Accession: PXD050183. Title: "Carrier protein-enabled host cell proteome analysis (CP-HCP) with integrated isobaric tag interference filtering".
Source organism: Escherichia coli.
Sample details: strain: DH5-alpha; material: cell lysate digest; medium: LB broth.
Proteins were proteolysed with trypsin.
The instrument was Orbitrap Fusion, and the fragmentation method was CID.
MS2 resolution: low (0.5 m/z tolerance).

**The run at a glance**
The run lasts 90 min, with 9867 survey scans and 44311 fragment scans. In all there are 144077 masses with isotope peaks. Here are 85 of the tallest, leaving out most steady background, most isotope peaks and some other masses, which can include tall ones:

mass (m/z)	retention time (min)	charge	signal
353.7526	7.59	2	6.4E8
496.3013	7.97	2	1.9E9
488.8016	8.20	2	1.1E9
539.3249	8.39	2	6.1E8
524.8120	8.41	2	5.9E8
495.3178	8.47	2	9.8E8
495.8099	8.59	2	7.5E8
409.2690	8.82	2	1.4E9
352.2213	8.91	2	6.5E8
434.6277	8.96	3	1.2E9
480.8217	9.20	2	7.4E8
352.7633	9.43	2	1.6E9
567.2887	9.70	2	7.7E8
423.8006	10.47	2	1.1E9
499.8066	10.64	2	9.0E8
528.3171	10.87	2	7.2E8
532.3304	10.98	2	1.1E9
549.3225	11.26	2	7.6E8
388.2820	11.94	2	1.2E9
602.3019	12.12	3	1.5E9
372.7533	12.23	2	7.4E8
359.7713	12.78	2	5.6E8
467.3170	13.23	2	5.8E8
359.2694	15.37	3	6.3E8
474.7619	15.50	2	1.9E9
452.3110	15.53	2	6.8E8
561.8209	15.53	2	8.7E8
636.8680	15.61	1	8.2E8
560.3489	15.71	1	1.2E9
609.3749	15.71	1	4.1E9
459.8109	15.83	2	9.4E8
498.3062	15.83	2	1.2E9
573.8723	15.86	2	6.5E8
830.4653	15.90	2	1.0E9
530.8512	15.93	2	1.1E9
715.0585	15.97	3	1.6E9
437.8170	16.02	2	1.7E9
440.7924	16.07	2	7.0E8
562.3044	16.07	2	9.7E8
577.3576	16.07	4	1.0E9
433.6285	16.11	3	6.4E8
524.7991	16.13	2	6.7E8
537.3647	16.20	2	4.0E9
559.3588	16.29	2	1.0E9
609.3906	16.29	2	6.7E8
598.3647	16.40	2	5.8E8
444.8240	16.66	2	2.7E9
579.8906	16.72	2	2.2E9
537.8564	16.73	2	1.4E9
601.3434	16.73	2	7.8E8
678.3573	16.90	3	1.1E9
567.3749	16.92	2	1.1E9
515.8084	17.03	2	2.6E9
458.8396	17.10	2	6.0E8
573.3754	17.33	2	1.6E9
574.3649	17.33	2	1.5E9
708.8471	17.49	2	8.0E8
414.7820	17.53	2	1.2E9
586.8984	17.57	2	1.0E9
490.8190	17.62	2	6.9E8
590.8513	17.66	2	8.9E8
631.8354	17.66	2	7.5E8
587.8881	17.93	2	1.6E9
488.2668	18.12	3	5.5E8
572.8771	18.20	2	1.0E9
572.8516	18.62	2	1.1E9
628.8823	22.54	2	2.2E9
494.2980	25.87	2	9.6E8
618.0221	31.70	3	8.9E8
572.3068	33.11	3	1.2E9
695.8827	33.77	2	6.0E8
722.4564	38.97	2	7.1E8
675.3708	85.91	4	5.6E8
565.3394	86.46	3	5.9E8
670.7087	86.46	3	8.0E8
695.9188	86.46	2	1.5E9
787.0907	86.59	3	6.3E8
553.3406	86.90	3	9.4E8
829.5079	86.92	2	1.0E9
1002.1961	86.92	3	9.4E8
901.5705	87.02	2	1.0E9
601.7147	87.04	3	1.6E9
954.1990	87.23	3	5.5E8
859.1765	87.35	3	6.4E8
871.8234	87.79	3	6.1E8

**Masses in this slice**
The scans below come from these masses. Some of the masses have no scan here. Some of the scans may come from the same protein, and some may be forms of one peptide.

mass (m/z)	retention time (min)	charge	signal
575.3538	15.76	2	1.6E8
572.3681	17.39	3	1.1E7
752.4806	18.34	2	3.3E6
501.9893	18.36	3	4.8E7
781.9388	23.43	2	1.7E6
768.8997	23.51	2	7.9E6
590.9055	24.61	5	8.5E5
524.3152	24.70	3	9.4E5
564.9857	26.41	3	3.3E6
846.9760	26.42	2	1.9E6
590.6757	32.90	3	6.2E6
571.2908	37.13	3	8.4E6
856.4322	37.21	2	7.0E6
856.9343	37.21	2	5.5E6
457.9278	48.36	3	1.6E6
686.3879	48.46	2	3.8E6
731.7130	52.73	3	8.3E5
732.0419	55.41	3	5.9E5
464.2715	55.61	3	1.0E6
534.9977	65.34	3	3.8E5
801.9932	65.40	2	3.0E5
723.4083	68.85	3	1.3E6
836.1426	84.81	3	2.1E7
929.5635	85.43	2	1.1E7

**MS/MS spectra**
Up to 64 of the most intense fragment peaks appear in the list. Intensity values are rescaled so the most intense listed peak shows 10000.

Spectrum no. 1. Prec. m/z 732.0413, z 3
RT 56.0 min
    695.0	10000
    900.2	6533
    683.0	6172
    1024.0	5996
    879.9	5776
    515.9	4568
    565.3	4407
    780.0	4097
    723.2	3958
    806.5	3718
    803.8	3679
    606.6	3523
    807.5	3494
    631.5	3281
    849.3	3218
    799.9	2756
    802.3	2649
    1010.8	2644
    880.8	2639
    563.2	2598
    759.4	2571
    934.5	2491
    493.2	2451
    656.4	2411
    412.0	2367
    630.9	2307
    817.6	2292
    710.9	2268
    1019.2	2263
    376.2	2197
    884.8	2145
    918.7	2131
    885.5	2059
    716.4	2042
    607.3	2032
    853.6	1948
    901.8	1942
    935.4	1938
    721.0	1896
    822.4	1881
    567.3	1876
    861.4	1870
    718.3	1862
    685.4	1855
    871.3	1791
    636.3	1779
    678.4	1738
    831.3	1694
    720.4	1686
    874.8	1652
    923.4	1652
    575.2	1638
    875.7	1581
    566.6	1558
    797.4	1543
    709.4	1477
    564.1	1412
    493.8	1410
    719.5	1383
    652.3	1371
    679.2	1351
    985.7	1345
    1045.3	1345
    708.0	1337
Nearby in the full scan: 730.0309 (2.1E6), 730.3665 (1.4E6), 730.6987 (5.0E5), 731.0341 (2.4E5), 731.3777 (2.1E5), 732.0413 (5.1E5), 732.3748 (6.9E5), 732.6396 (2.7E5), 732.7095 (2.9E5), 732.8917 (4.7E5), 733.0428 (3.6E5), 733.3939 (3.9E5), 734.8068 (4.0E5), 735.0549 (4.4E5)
Candidate peptides:
1) [+229.1629]-TPHAWYFQQAGN[+0.9840]GIFAR: 0.95
Protein: Aspartate carbamoyltransferase catalytic subunit (pyrB, P0A788)
Ion assignments: 376.2 y3-NH3+, 412.0 b5++, 563.2 y5+, 565.3 b3+, 630.9 b8++, 636.3 b4+, 678.4 y6+, 695.0 b9++, 780.0 y13++, 806.5 y8+, 822.4 b5+, 901.8 b14++, 934.5 y9+, 985.7 b6+, 1010.8 b16++

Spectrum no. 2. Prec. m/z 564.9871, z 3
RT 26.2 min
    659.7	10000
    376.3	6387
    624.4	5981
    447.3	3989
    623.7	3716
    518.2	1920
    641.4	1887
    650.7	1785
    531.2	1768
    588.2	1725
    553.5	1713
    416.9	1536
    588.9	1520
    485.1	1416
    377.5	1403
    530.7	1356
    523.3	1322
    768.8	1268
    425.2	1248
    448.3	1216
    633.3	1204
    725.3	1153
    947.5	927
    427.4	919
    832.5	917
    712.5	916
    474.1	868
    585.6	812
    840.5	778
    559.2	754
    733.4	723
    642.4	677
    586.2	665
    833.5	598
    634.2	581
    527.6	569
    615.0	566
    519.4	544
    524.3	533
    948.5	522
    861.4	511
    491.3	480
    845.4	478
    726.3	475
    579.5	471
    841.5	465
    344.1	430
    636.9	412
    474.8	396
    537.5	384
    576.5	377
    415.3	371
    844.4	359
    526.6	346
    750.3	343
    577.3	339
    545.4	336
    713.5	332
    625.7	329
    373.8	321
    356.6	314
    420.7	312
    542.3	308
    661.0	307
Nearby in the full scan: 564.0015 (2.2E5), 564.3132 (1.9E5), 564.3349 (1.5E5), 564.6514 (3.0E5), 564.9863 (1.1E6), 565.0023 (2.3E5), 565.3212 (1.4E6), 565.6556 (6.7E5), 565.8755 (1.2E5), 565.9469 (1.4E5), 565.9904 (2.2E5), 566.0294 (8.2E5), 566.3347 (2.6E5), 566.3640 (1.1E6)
Candidate peptides:
1) [+229.1629]-AGFNNVDLDAAK[+229.1629]: 0.99
Protein: D-lactate dehydrogenase (ldhA, P52643)
Ion assignments: 376.3 y1+, 377.5 y1+ 13C, 416.9 b6++, 447.3 y2+, 448.3 y2+ 13C, 474.1 b7++, 518.2 y3+, 519.4 y3+ 13C, 531.2 b8++, 588.2 b9++, 623.7 b10++, 633.3 y4+, 634.2 y4+ 13C, 659.7 b11++, 733.4 b5+, 832.5 b6+, 833.5 b6+ 13C, 861.4 y6+, 947.5 b7+, 948.5 b7+ 13C

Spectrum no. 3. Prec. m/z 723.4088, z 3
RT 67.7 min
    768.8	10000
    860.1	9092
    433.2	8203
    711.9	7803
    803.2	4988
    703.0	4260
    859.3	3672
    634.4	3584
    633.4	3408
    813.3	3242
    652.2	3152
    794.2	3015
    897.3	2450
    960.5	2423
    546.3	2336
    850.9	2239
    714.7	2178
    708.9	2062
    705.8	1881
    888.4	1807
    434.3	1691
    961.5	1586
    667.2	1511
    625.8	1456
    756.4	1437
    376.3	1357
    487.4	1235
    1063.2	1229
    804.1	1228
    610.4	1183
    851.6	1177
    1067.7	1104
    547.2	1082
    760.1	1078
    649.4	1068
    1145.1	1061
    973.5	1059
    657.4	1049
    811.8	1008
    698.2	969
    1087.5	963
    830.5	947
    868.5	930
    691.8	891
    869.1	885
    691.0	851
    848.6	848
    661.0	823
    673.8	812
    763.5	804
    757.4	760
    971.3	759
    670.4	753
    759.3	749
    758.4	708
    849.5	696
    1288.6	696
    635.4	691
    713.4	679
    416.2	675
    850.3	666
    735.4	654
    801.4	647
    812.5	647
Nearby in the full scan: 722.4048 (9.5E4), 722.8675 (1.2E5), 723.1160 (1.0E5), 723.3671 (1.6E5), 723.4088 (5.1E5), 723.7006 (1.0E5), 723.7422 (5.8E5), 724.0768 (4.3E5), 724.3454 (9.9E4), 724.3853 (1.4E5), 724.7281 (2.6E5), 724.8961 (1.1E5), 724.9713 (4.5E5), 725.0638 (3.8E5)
Candidate peptides:
1) [+229.1629]-LGASVVGFSDSANTSLGK[+229.1629]: 0.99
Protein: Aspartate carbamoyltransferase catalytic subunit (pyrB, P0A788)
Ion assignments: 376.3 y1+, 416.2 y2-NH3+, 433.2 y2+, 434.3 y2+ 13C, 546.3 y3+, 547.2 y3+ 13C, 625.8 b11++, 633.4 y4+, 657.4 b5+, 661.0 b12++, 708.9 b13-H2O++, 756.4 b6+ or y13++, 759.3 b14-H2O++, 768.8 b14++, 803.2 b15-H2O++, 811.8 b15++, 813.3 b7+, 830.5 y6-H2O+, 848.6 y6+, 859.3 b16-H2O++, 868.5 b16++, 960.5 b8+, 961.5 b8+ 13C

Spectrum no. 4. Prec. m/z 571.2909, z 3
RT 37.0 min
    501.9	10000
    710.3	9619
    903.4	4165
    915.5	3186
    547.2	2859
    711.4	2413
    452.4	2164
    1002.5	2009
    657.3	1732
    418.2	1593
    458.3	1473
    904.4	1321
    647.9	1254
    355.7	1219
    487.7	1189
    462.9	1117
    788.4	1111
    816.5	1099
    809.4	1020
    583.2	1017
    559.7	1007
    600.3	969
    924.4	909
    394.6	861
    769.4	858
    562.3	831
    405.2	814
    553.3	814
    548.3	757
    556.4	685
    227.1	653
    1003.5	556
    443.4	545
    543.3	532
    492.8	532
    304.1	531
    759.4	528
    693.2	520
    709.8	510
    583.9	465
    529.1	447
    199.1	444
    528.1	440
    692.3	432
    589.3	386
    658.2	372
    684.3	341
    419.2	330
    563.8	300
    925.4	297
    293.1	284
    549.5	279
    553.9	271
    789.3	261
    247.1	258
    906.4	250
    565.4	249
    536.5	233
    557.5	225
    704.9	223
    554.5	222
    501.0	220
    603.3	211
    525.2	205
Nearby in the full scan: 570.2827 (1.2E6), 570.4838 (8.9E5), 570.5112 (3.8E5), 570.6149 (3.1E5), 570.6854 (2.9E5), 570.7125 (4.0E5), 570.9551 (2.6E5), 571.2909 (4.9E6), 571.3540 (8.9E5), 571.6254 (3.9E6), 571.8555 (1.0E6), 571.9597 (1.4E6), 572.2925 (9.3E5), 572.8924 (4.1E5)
Candidate peptides:
1) [+229.1629]-IGSLGMDVYENER: 0.99
Protein: D-lactate dehydrogenase (ldhA, P52643)
Ion assignments: 304.1 y2+, 355.7 y5++, 394.6 b6++, 405.2 y6++, 418.2 y3+, 419.2 y3+ 13C, 452.4 b7++, 462.9 y7++, 501.9 b8++, 547.2 y4+, 548.3 y4+ 13C, 583.2 b9++, 600.3 b4+, 647.9 b10++ or y11-H2O++, 692.3 y5-H2O+, 693.2 y5-NH3+, 704.9 b11++, 710.3 y5+, 711.4 y5+ 13C, 769.4 b12++, 788.4 b6+, 789.3 b6+ 13C, 809.4 y6+, 903.4 b7+, 904.4 b7+ 13C, 906.4 y7-H2O+, 924.4 y7+, 925.4 y7+ 13C, 1002.5 b8+, 1003.5 b8+ 13C

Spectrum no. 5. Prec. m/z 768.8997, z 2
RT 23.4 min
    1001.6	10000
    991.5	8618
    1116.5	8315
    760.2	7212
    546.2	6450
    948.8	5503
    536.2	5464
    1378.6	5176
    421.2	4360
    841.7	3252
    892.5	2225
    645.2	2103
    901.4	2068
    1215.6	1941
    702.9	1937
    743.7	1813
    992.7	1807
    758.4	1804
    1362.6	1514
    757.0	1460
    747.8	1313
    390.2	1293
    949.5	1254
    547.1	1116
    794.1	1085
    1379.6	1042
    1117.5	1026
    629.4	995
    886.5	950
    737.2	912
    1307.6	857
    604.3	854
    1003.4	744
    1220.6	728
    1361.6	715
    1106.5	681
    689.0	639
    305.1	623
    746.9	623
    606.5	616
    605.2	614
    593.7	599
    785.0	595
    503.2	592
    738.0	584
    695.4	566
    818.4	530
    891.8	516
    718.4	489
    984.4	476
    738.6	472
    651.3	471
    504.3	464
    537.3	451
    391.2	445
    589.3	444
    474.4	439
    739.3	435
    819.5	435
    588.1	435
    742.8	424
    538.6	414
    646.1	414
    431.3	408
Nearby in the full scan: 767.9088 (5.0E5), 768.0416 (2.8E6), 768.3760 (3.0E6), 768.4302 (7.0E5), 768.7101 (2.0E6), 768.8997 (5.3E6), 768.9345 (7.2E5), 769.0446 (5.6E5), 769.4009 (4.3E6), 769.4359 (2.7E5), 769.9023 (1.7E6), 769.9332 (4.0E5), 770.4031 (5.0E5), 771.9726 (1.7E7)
Candidate peptides:
1) [+229.1629]-SNDVIQDDVFR: 0.99
Protein: D-lactate dehydrogenase (ldhA, P52643)
Ion assignments: 305.1 y2-NH3+, 390.2 y6++, 421.2 y3+, 431.3 b2+, 536.2 y4+, 537.3 y4+ 13C, 546.2 b3+, 547.1 b3+ 13C, 645.2 b4+, 646.1 b4+ 13C, 651.3 y5+, 758.4 b5+, 760.2 precursor-H2O++, 886.5 b6+, 892.5 y7+, 984.4 b7-NH3+, 991.5 y8+, 992.7 y8+ 13C, 1001.6 b7+, 1106.5 y9+, 1116.5 b8+, 1117.5 b8+ 13C, 1215.6 b9+, 1220.6 y10+, 1362.6 b10+

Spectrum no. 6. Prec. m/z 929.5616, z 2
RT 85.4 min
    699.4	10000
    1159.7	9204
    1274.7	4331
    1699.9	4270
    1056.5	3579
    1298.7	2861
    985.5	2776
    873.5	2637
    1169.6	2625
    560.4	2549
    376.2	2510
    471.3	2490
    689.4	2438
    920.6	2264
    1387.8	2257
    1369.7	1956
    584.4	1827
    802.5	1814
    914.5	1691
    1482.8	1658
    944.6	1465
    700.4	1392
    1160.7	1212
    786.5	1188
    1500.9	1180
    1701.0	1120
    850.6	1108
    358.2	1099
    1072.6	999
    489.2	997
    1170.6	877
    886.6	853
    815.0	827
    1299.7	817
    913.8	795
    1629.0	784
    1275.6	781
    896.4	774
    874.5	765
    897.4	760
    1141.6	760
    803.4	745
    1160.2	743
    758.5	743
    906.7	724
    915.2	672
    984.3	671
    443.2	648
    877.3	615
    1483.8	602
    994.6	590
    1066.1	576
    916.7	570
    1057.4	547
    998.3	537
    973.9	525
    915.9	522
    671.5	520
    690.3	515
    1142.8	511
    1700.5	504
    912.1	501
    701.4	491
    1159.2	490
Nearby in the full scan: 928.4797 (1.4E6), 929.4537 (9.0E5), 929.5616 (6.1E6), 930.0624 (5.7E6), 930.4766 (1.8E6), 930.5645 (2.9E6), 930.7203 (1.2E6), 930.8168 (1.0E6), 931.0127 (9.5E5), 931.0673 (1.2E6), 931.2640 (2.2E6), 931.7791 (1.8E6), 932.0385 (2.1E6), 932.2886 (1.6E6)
Candidate peptides:
1) [+229.1629]-GALIDSQAAIEALK[+229.1629]: 0.99
Protein: D-lactate dehydrogenase (ldhA, P52643)
Ion assignments: 358.2 b2+, 376.2 y1+, 443.2 a3+, 471.3 b3+, 489.2 y2+, 560.4 y3+, 584.4 b4+, 689.4 y4+, 690.3 y4+ 13C, 699.4 b5+, 700.4 b5+ 13C, 758.5 a6+, 786.5 b6+, 802.5 y5+, 803.4 y5+ 13C, 873.5 y6+, 874.5 y6+ 13C, 896.4 b7-H2O+, 914.5 b7+, 920.6 precursor-H2O++, 944.6 y7+, 985.5 b8+, 1056.5 b9+, 1057.4 b9+ 13C, 1072.6 y8+, 1159.7 y9+, 1169.6 b10+, 1170.6 b10+ 13C, 1274.7 y10+, 1275.6 y10+ 13C, 1298.7 b11+, 1299.7 b11+ 13C, 1369.7 b12+, 1387.8 y11+, 1482.8 b13+, 1500.9 y12+

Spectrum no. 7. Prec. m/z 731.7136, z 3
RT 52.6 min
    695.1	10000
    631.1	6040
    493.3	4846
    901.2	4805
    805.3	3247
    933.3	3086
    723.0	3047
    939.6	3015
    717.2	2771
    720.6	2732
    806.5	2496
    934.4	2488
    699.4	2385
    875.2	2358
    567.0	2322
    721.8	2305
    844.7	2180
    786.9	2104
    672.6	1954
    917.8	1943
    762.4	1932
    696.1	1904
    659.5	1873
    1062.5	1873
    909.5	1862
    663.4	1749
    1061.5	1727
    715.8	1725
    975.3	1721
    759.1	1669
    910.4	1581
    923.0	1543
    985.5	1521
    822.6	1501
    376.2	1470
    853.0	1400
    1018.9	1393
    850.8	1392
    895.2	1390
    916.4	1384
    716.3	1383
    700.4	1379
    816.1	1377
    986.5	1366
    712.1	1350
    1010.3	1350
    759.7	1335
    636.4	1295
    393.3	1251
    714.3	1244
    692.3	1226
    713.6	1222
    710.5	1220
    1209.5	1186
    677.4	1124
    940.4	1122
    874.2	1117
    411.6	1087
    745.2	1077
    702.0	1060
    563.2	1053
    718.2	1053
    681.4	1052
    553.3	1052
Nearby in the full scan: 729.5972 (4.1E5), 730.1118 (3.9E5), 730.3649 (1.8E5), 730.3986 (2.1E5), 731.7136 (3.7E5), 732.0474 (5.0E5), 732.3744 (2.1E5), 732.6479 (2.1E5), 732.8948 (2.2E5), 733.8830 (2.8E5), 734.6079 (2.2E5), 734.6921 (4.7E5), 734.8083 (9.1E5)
Compared with scan 1, this peptide measures about 0.98 Da lighter. The peaks in common include scan 1's b4+, b5+, b6+, b8++, b9++, b16++ and y5+.
Candidate peptides:
1) [+229.1629]-TPHAWYFQQAGNGIFAR: 0.99
Protein: Aspartate carbamoyltransferase catalytic subunit (pyrB, P0A788)
Ion assignments: 376.2 y3-NH3+, 393.3 y3+, 493.3 b6++, 563.2 y5+, 567.0 b7++, 631.1 b8++, 636.4 b4+, 677.4 y6+, 695.1 b9++, 759.1 b11++, 805.3 y8+, 816.1 b12++, 822.6 b5+, 844.7 b13++, 901.2 b14++, 933.3 y9+, 985.5 b6+, 1010.3 b16++, 1061.5 y10+

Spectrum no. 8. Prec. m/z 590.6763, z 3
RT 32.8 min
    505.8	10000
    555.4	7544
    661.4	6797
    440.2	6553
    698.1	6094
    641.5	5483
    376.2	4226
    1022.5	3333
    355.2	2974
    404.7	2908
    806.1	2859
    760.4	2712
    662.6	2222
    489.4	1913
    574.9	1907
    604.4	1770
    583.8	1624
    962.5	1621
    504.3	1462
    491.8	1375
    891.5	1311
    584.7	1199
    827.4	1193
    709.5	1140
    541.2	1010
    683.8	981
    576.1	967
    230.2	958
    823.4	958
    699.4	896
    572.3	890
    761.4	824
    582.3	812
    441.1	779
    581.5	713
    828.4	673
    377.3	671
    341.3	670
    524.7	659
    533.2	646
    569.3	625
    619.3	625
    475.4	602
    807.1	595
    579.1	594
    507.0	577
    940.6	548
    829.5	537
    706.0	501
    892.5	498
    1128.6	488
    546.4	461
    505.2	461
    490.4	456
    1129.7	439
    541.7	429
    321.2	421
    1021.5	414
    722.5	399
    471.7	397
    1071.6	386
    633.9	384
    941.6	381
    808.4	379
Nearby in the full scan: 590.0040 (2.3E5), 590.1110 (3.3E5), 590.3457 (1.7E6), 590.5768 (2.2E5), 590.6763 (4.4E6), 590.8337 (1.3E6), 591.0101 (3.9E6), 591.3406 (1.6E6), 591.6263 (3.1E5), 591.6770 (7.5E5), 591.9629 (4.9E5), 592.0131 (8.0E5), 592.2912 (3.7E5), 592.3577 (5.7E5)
Candidate peptides:
1) [+229.1629]-DNLHVAMVGDLK[+229.1629]: 0.99
Protein: Aspartate carbamoyltransferase catalytic subunit (pyrB, P0A788)
Ion assignments: 230.2 b2++, 355.2 b4++, 376.2 y1+, 377.3 y1+ 13C, 404.7 b5++, 440.2 b6++, 489.4 y2+, 490.4 y2+ 13C, 505.8 b7++, 546.4 b8-H2O++, 555.4 b8++, 572.3 b3+, 574.9 b9-H2O++, 583.8 b9++, 604.4 y3+, 641.5 b10++, 661.4 y4+, 662.6 y4+ 13C, 698.1 b11++, 760.4 y5+, 761.4 y5+ 13C, 891.5 y6+, 892.5 y6+ 13C, 962.5 y7+

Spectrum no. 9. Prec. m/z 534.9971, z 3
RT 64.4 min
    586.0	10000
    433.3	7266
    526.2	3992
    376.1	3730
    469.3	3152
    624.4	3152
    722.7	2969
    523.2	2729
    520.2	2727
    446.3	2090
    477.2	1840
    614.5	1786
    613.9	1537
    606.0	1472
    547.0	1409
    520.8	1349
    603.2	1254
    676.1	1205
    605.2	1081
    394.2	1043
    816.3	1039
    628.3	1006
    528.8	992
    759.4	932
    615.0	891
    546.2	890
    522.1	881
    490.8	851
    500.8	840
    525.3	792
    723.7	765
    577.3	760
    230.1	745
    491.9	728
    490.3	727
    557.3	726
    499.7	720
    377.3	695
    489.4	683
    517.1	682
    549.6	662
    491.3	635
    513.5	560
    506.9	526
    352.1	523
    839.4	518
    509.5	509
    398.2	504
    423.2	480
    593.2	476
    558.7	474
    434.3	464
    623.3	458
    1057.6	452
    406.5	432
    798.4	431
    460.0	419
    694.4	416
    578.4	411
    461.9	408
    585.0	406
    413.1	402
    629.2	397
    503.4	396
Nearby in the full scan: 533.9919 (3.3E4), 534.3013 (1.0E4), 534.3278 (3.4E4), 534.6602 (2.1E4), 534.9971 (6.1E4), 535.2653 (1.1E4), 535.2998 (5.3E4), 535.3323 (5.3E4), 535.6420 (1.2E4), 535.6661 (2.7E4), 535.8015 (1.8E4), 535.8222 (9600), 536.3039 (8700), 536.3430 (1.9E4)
Candidate peptides:
1) [+229.1629]-ITAIMGPSGIGK[+229.1629]: 0.99
Protein: Intermembrane phospholipid transport system ATP-binding protein MlaF (mlaF, P63388)
Ion assignments: 376.1 y1+, 377.3 y1+ 13C, 394.2 y6++, 433.3 y2+, 434.3 y2+ 13C, 500.8 b8++, 520.2 b9-H2O++, 546.2 y3+, 586.0 b10++, 603.2 y4+, 605.2 b11-H2O++, 614.5 b11++, 628.3 b4+, 629.2 b4+ 13C, 759.4 b5+, 816.3 b6+, 1057.6 b9+

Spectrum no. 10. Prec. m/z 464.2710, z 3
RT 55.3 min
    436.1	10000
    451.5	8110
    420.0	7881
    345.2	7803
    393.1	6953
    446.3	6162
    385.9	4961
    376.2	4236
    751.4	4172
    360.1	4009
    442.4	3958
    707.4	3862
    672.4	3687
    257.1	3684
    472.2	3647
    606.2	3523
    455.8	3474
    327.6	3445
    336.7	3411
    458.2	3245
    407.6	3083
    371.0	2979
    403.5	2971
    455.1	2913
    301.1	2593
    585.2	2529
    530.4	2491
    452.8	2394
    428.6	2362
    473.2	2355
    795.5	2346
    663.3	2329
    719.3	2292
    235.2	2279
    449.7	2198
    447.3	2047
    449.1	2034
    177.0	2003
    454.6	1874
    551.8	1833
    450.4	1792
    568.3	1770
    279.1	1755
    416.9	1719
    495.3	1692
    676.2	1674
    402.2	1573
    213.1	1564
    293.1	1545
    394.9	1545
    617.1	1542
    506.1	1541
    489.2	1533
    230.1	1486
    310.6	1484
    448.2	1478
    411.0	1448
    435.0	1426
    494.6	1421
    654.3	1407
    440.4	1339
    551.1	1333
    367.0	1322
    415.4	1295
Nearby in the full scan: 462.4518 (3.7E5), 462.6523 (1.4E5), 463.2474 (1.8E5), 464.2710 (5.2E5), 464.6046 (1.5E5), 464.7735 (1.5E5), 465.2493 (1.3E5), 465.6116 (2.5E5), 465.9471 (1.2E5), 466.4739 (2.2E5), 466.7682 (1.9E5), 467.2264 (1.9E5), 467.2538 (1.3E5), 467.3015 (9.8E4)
Candidate peptides:
1) [+229.1629]-FDNISLTVPR: 0.99
Protein: Intermembrane phospholipid transport system ATP-binding protein MlaF (mlaF, P63388)
Ion assignments: 293.1 y5++, 336.7 y6++, 371.0 y3+, 393.1 y7++, 450.4 y8++, 458.2 precursor-H2O+++, 472.2 y4+, 585.2 y5+, 606.2 b3+, 672.4 y6+, 719.3 b4+

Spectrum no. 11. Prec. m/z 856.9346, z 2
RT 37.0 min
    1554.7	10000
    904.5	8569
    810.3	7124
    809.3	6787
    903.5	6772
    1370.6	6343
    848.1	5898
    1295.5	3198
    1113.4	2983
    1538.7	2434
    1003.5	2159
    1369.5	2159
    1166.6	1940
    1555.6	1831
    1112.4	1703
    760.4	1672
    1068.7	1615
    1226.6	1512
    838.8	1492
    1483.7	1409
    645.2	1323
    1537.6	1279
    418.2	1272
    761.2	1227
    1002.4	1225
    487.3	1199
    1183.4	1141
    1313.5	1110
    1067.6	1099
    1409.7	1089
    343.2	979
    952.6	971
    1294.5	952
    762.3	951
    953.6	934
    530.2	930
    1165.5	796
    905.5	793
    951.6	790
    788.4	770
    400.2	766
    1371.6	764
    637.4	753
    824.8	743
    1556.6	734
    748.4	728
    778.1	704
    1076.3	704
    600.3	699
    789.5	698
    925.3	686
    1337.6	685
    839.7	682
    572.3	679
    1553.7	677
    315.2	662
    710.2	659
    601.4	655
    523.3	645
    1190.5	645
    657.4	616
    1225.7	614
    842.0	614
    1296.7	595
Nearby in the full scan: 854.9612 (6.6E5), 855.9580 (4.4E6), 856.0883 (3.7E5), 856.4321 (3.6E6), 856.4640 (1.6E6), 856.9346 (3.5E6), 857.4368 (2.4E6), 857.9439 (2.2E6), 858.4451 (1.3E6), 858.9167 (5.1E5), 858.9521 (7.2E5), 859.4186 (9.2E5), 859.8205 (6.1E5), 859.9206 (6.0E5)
Candidate peptides:
1) [+229.1629]-IGSLGMDVYENER picked at isotope +1: 0.85
2) [+229.1629]-IGSLGMDVYEN[+0.9840]ER: 0.10
Either deamidation, or the instrument picked a heavier isotope.
Protein: D-lactate dehydrogenase (ldhA, P52643)
Ion assignments for the leading candidate: 315.2 a1+, 343.2 b1+, 400.2 b2+, 418.2 y3+, 487.3 b3+, 530.2 y4-NH3+, 572.3 a4+, 600.3 b4+, 657.4 b5+, 710.2 y5+, 760.4 a6+, 788.4 b6+, 809.3 y6+, 903.5 b7+, 1002.4 b8+, 1112.4 y9+, 1165.5 b9+, 1294.5 b10+ or y11-H2O+, 1295.5 y11-NH3+, 1369.5 y12+, 1537.6 b12+

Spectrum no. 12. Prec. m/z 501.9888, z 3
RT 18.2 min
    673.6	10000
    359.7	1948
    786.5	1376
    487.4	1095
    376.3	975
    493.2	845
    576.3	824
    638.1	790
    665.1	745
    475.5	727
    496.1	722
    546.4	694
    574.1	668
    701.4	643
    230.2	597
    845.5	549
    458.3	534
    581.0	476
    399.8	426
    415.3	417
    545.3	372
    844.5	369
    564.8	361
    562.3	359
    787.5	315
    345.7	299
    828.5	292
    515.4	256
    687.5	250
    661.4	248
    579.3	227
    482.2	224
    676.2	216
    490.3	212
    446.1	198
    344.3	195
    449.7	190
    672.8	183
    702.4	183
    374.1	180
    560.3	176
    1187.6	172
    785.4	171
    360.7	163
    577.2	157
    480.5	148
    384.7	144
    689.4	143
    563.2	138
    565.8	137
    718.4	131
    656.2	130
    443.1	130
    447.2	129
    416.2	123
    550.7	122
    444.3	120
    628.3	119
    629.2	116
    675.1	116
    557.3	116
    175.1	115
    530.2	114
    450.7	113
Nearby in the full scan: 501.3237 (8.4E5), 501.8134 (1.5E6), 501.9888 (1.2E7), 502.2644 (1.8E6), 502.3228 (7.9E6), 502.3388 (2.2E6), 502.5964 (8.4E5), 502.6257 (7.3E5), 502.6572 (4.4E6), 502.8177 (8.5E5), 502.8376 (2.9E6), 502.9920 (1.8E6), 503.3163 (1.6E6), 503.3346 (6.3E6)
Candidate peptides:
1) [+229.1629]-NAFRPLTVK[+229.1629]: 0.99
Protein: 1,4-dihydroxy-2-naphthoyl-CoA synthase (menB, P0ABU0)
Ion assignments: 359.7 b4++, 376.3 y1+, 415.3 b2+, 416.2 b2+ 13C, 458.3 y2-NH3+, 475.5 y2+, 496.1 precursor-H2O+++, 515.4 b7++, 562.3 b3+, 563.2 b3+ 13C, 564.8 b8++, 576.3 y3+, 577.2 y3+ 13C, 581.0 y8++, 689.4 y4+, 701.4 b4-NH3+, 702.4 b4-NH3+ 13C, 718.4 b4+, 786.5 y5+, 787.5 y5+ 13C

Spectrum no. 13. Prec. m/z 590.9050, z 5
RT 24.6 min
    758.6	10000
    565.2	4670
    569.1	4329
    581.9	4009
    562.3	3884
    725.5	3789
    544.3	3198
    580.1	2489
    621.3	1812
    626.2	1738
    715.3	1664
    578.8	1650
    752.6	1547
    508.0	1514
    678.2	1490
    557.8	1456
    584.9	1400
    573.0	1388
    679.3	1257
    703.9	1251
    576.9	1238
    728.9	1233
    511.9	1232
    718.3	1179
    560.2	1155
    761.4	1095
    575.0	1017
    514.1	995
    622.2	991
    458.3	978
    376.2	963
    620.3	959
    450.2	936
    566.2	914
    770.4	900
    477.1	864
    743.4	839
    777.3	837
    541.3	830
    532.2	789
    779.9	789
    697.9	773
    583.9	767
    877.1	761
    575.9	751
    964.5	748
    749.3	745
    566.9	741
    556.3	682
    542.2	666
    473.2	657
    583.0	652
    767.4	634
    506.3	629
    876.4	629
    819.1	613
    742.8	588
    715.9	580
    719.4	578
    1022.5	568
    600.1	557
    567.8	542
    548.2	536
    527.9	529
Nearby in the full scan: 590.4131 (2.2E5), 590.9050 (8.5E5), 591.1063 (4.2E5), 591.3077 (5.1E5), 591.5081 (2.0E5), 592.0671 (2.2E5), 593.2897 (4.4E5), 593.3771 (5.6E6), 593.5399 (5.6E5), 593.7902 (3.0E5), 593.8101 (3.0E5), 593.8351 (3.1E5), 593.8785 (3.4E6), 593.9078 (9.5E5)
Candidate peptides:
1) [+229.1629]-GDYGGYK[+229.1629]DDSGVHHLNVLDFQR: 0.99
Protein: 1,4-dihydroxy-2-naphthoyl-CoA synthase (menB, P0ABU0)
Ion assignments: 450.2 y3+, 508.0 y13+++, 565.2 y4+ or b3+, 584.9 y15+++, 678.2 y5+, 703.9 y16+++, 715.3 b9++, 718.3 y12++, 725.5 b16+++, 761.4 y13++, 777.3 y6+, 819.1 y14++, 876.4 y15++

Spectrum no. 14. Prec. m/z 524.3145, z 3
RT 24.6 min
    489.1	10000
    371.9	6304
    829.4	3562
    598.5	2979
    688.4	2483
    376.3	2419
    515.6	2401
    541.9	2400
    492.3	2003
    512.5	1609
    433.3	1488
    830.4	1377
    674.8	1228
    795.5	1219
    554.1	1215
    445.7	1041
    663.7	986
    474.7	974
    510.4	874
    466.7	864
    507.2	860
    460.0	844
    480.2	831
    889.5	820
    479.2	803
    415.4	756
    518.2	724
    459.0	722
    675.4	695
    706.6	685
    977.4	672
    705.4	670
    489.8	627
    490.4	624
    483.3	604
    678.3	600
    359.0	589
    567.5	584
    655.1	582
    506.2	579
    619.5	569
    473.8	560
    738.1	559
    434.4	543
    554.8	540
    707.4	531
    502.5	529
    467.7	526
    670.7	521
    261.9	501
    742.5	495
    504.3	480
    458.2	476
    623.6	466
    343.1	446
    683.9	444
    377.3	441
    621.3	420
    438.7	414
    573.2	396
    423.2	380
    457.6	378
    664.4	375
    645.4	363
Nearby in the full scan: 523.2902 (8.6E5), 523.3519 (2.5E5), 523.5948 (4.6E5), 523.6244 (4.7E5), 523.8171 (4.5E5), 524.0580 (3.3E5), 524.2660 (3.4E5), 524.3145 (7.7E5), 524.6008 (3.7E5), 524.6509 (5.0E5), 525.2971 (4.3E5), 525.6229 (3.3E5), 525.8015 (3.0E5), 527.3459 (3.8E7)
Candidate peptides: none found

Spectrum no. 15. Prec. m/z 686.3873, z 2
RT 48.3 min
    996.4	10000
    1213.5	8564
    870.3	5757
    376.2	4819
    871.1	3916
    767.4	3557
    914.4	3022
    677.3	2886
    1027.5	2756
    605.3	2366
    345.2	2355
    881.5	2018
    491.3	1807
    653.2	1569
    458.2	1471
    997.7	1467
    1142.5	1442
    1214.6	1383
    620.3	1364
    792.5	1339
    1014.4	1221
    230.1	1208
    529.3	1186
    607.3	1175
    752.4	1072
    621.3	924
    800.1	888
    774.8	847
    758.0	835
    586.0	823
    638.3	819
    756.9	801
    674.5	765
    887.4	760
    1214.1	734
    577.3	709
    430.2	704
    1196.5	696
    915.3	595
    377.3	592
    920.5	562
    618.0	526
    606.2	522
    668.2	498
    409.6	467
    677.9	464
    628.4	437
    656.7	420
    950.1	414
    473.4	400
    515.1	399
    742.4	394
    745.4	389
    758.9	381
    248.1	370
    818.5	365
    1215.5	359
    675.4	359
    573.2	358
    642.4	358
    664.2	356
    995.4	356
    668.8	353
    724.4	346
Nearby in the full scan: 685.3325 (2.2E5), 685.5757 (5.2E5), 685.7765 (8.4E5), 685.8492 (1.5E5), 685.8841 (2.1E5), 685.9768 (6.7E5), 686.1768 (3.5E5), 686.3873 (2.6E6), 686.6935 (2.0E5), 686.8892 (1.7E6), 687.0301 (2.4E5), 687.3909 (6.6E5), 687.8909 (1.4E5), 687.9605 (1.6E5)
Candidate peptides:
1) [+229.1629]-DLFFEDK[+229.1629]: 0.99
Protein: D-lactate dehydrogenase (ldhA, P52643)
Ion assignments: 345.2 b1+, 376.2 y1+, 377.3 y1+ 13C, 430.2 a2+, 458.2 b2+, 491.3 y2+, 577.3 a3+, 605.3 b3+, 606.2 b3+ 13C, 620.3 y3+, 677.3 precursor-H2O++, 724.4 a4+, 752.4 b4+, 767.4 y4+, 881.5 b5+, 914.4 y5+, 915.3 y5+ 13C, 996.4 b6+, 1027.5 y6+

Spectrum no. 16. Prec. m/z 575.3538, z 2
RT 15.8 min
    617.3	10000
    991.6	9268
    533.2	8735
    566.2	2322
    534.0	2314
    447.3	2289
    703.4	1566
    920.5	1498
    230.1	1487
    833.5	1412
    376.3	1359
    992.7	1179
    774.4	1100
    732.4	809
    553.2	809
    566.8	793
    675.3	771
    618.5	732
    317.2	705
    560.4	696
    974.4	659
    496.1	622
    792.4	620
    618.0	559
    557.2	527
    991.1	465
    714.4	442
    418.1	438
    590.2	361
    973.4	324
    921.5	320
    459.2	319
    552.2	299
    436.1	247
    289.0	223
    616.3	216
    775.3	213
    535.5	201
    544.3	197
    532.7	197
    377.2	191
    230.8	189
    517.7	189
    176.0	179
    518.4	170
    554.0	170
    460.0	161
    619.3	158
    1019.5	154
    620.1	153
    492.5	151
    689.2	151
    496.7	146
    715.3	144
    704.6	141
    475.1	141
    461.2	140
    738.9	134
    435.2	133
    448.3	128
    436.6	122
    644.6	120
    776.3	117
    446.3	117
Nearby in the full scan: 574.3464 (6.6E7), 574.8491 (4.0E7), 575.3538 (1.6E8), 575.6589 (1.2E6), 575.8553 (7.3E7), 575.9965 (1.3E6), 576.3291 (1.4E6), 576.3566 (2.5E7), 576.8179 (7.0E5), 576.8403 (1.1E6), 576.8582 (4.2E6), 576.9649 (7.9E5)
Candidate peptides:
1) [+229.1629]-STDGIAK[+229.1629]: 0.99
Protein: 1,4-dihydroxy-2-naphthoyl-CoA synthase (menB, P0ABU0)
Ion assignments: 289.0 a1+, 317.2 b1+, 376.3 y1+, 377.2 y1+ 13C, 418.1 b2+, 447.3 y2+, 448.3 y2+ 13C, 533.2 b3+, 560.4 y3+, 566.2 precursor-H2O++, 590.2 b4+, 617.3 y4+, 675.3 a5+, 703.4 b5+, 704.6 b5+ 13C, 714.4 y5-H2O+, 715.3 y5-H2O+ 13C, 732.4 y5+, 774.4 b6+, 775.3 b6+ 13C, 833.5 y6+

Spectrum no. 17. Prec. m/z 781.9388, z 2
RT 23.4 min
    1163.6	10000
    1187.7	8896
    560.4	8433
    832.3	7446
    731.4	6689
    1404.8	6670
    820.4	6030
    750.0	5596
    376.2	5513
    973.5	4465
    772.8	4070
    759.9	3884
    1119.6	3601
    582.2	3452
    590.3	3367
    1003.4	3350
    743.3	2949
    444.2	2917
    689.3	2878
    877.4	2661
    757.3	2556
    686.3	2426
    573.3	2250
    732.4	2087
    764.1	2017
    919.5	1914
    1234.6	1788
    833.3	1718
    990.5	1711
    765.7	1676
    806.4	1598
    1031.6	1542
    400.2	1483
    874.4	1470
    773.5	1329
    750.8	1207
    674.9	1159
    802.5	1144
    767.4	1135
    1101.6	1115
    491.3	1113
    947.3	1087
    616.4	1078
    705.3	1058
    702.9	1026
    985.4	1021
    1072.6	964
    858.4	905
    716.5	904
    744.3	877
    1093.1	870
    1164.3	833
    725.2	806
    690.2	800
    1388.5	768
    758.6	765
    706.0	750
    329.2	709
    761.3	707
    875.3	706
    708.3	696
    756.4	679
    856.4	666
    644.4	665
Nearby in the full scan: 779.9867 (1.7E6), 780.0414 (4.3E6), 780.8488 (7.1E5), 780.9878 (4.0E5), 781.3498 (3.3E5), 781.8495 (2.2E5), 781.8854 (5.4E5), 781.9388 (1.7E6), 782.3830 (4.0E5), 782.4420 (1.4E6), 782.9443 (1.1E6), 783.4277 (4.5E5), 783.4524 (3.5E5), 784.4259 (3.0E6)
Candidate peptides:
1) [+229.1629]-VDEIATDVDK[+229.1629]: 0.99
Protein: Aspartate carbamoyltransferase catalytic subunit (pyrB, P0A788)
Ion assignments: 329.2 b1+, 376.2 y1+, 444.2 b2+, 491.3 y2+, 560.4 y8++, 573.3 b3+ or y3-NH3+, 590.3 y3+, 686.3 b4+, 705.3 y4+, 757.3 b5+, 772.8 precursor-H2O++, 806.4 y5+, 858.4 b6+, 877.4 y6+, 973.5 b7+, 990.5 y7+, 1072.6 b8+, 1101.6 y8-H2O+, 1119.6 y8+, 1234.6 y9+

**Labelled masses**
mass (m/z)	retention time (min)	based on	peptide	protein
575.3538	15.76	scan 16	[+229.1629]-STDGIAK[+229.1629]	menB
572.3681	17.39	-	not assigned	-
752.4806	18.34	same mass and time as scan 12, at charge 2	[+229.1629]-NAFRPLTVK[+229.1629]	menB
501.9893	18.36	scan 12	[+229.1629]-NAFRPLTVK[+229.1629]	menB
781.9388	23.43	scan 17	[+229.1629]-VDEIATDVDK[+229.1629]	pyrB
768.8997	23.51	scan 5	[+229.1629]-SNDVIQDDVFR	ldhA
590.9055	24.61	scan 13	[+229.1629]-GDYGGYK[+229.1629]DDSGVHHLNVLDFQR	menB
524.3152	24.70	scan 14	not assigned	-
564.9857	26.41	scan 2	[+229.1629]-AGFNNVDLDAAK[+229.1629]	ldhA
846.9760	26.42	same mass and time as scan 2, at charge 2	[+229.1629]-AGFNNVDLDAAK[+229.1629]	ldhA
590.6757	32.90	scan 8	[+229.1629]-DNLHVAMVGDLK[+229.1629]	pyrB
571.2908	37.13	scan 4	[+229.1629]-IGSLGMDVYENER	ldhA
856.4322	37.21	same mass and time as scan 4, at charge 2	[+229.1629]-IGSLGMDVYENER	ldhA
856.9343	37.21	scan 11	[+229.1629]-IGSLGMDVYENER picked at isotope +1	ldhA
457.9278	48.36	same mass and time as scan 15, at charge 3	[+229.1629]-DLFFEDK[+229.1629]	ldhA
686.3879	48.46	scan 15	[+229.1629]-DLFFEDK[+229.1629]	ldhA
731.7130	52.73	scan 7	[+229.1629]-TPHAWYFQQAGNGIFAR	pyrB
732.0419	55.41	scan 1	[+229.1629]-TPHAWYFQQAGN[+0.9840]GIFAR	pyrB
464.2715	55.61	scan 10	[+229.1629]-FDNISLTVPR	mlaF
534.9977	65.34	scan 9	[+229.1629]-ITAIMGPSGIGK[+229.1629]	mlaF
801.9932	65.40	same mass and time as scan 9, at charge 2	[+229.1629]-ITAIMGPSGIGK[+229.1629]	mlaF
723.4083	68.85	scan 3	[+229.1629]-LGASVVGFSDSANTSLGK[+229.1629]	pyrB
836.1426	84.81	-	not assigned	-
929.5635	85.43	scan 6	[+229.1629]-GALIDSQAAIEALK[+229.1629]	ldhA

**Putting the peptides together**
- Scans 1, 3, 7, 8 and 17: 4 peptides of Aspartate carbamoyltransferase catalytic subunit (pyrB, P0A788). These scans cover residues 67-84, 154-165 and 271-297 of its 311 residues.
- Scans 2, 4, 5, 6, 11 and 15: 5 peptides of D-lactate dehydrogenase (ldhA, P52643). These scans cover residues 77-88, 235-248 and 252-282 of its 329 residues.
- Scans 9 and 10: 2 peptides of Intermembrane phospholipid transport system ATP-binding protein MlaF (mlaF, P63388). These scans cover residues 24-33 and 36-47 of its 269 residues.
- Scans 12, 13 and 16: 3 peptides of 1,4-dihydroxy-2-naphthoyl-CoA synthase (menB, P0ABU0). These scans cover residues 30-36, 46-54 and 92-113 of its 285 residues.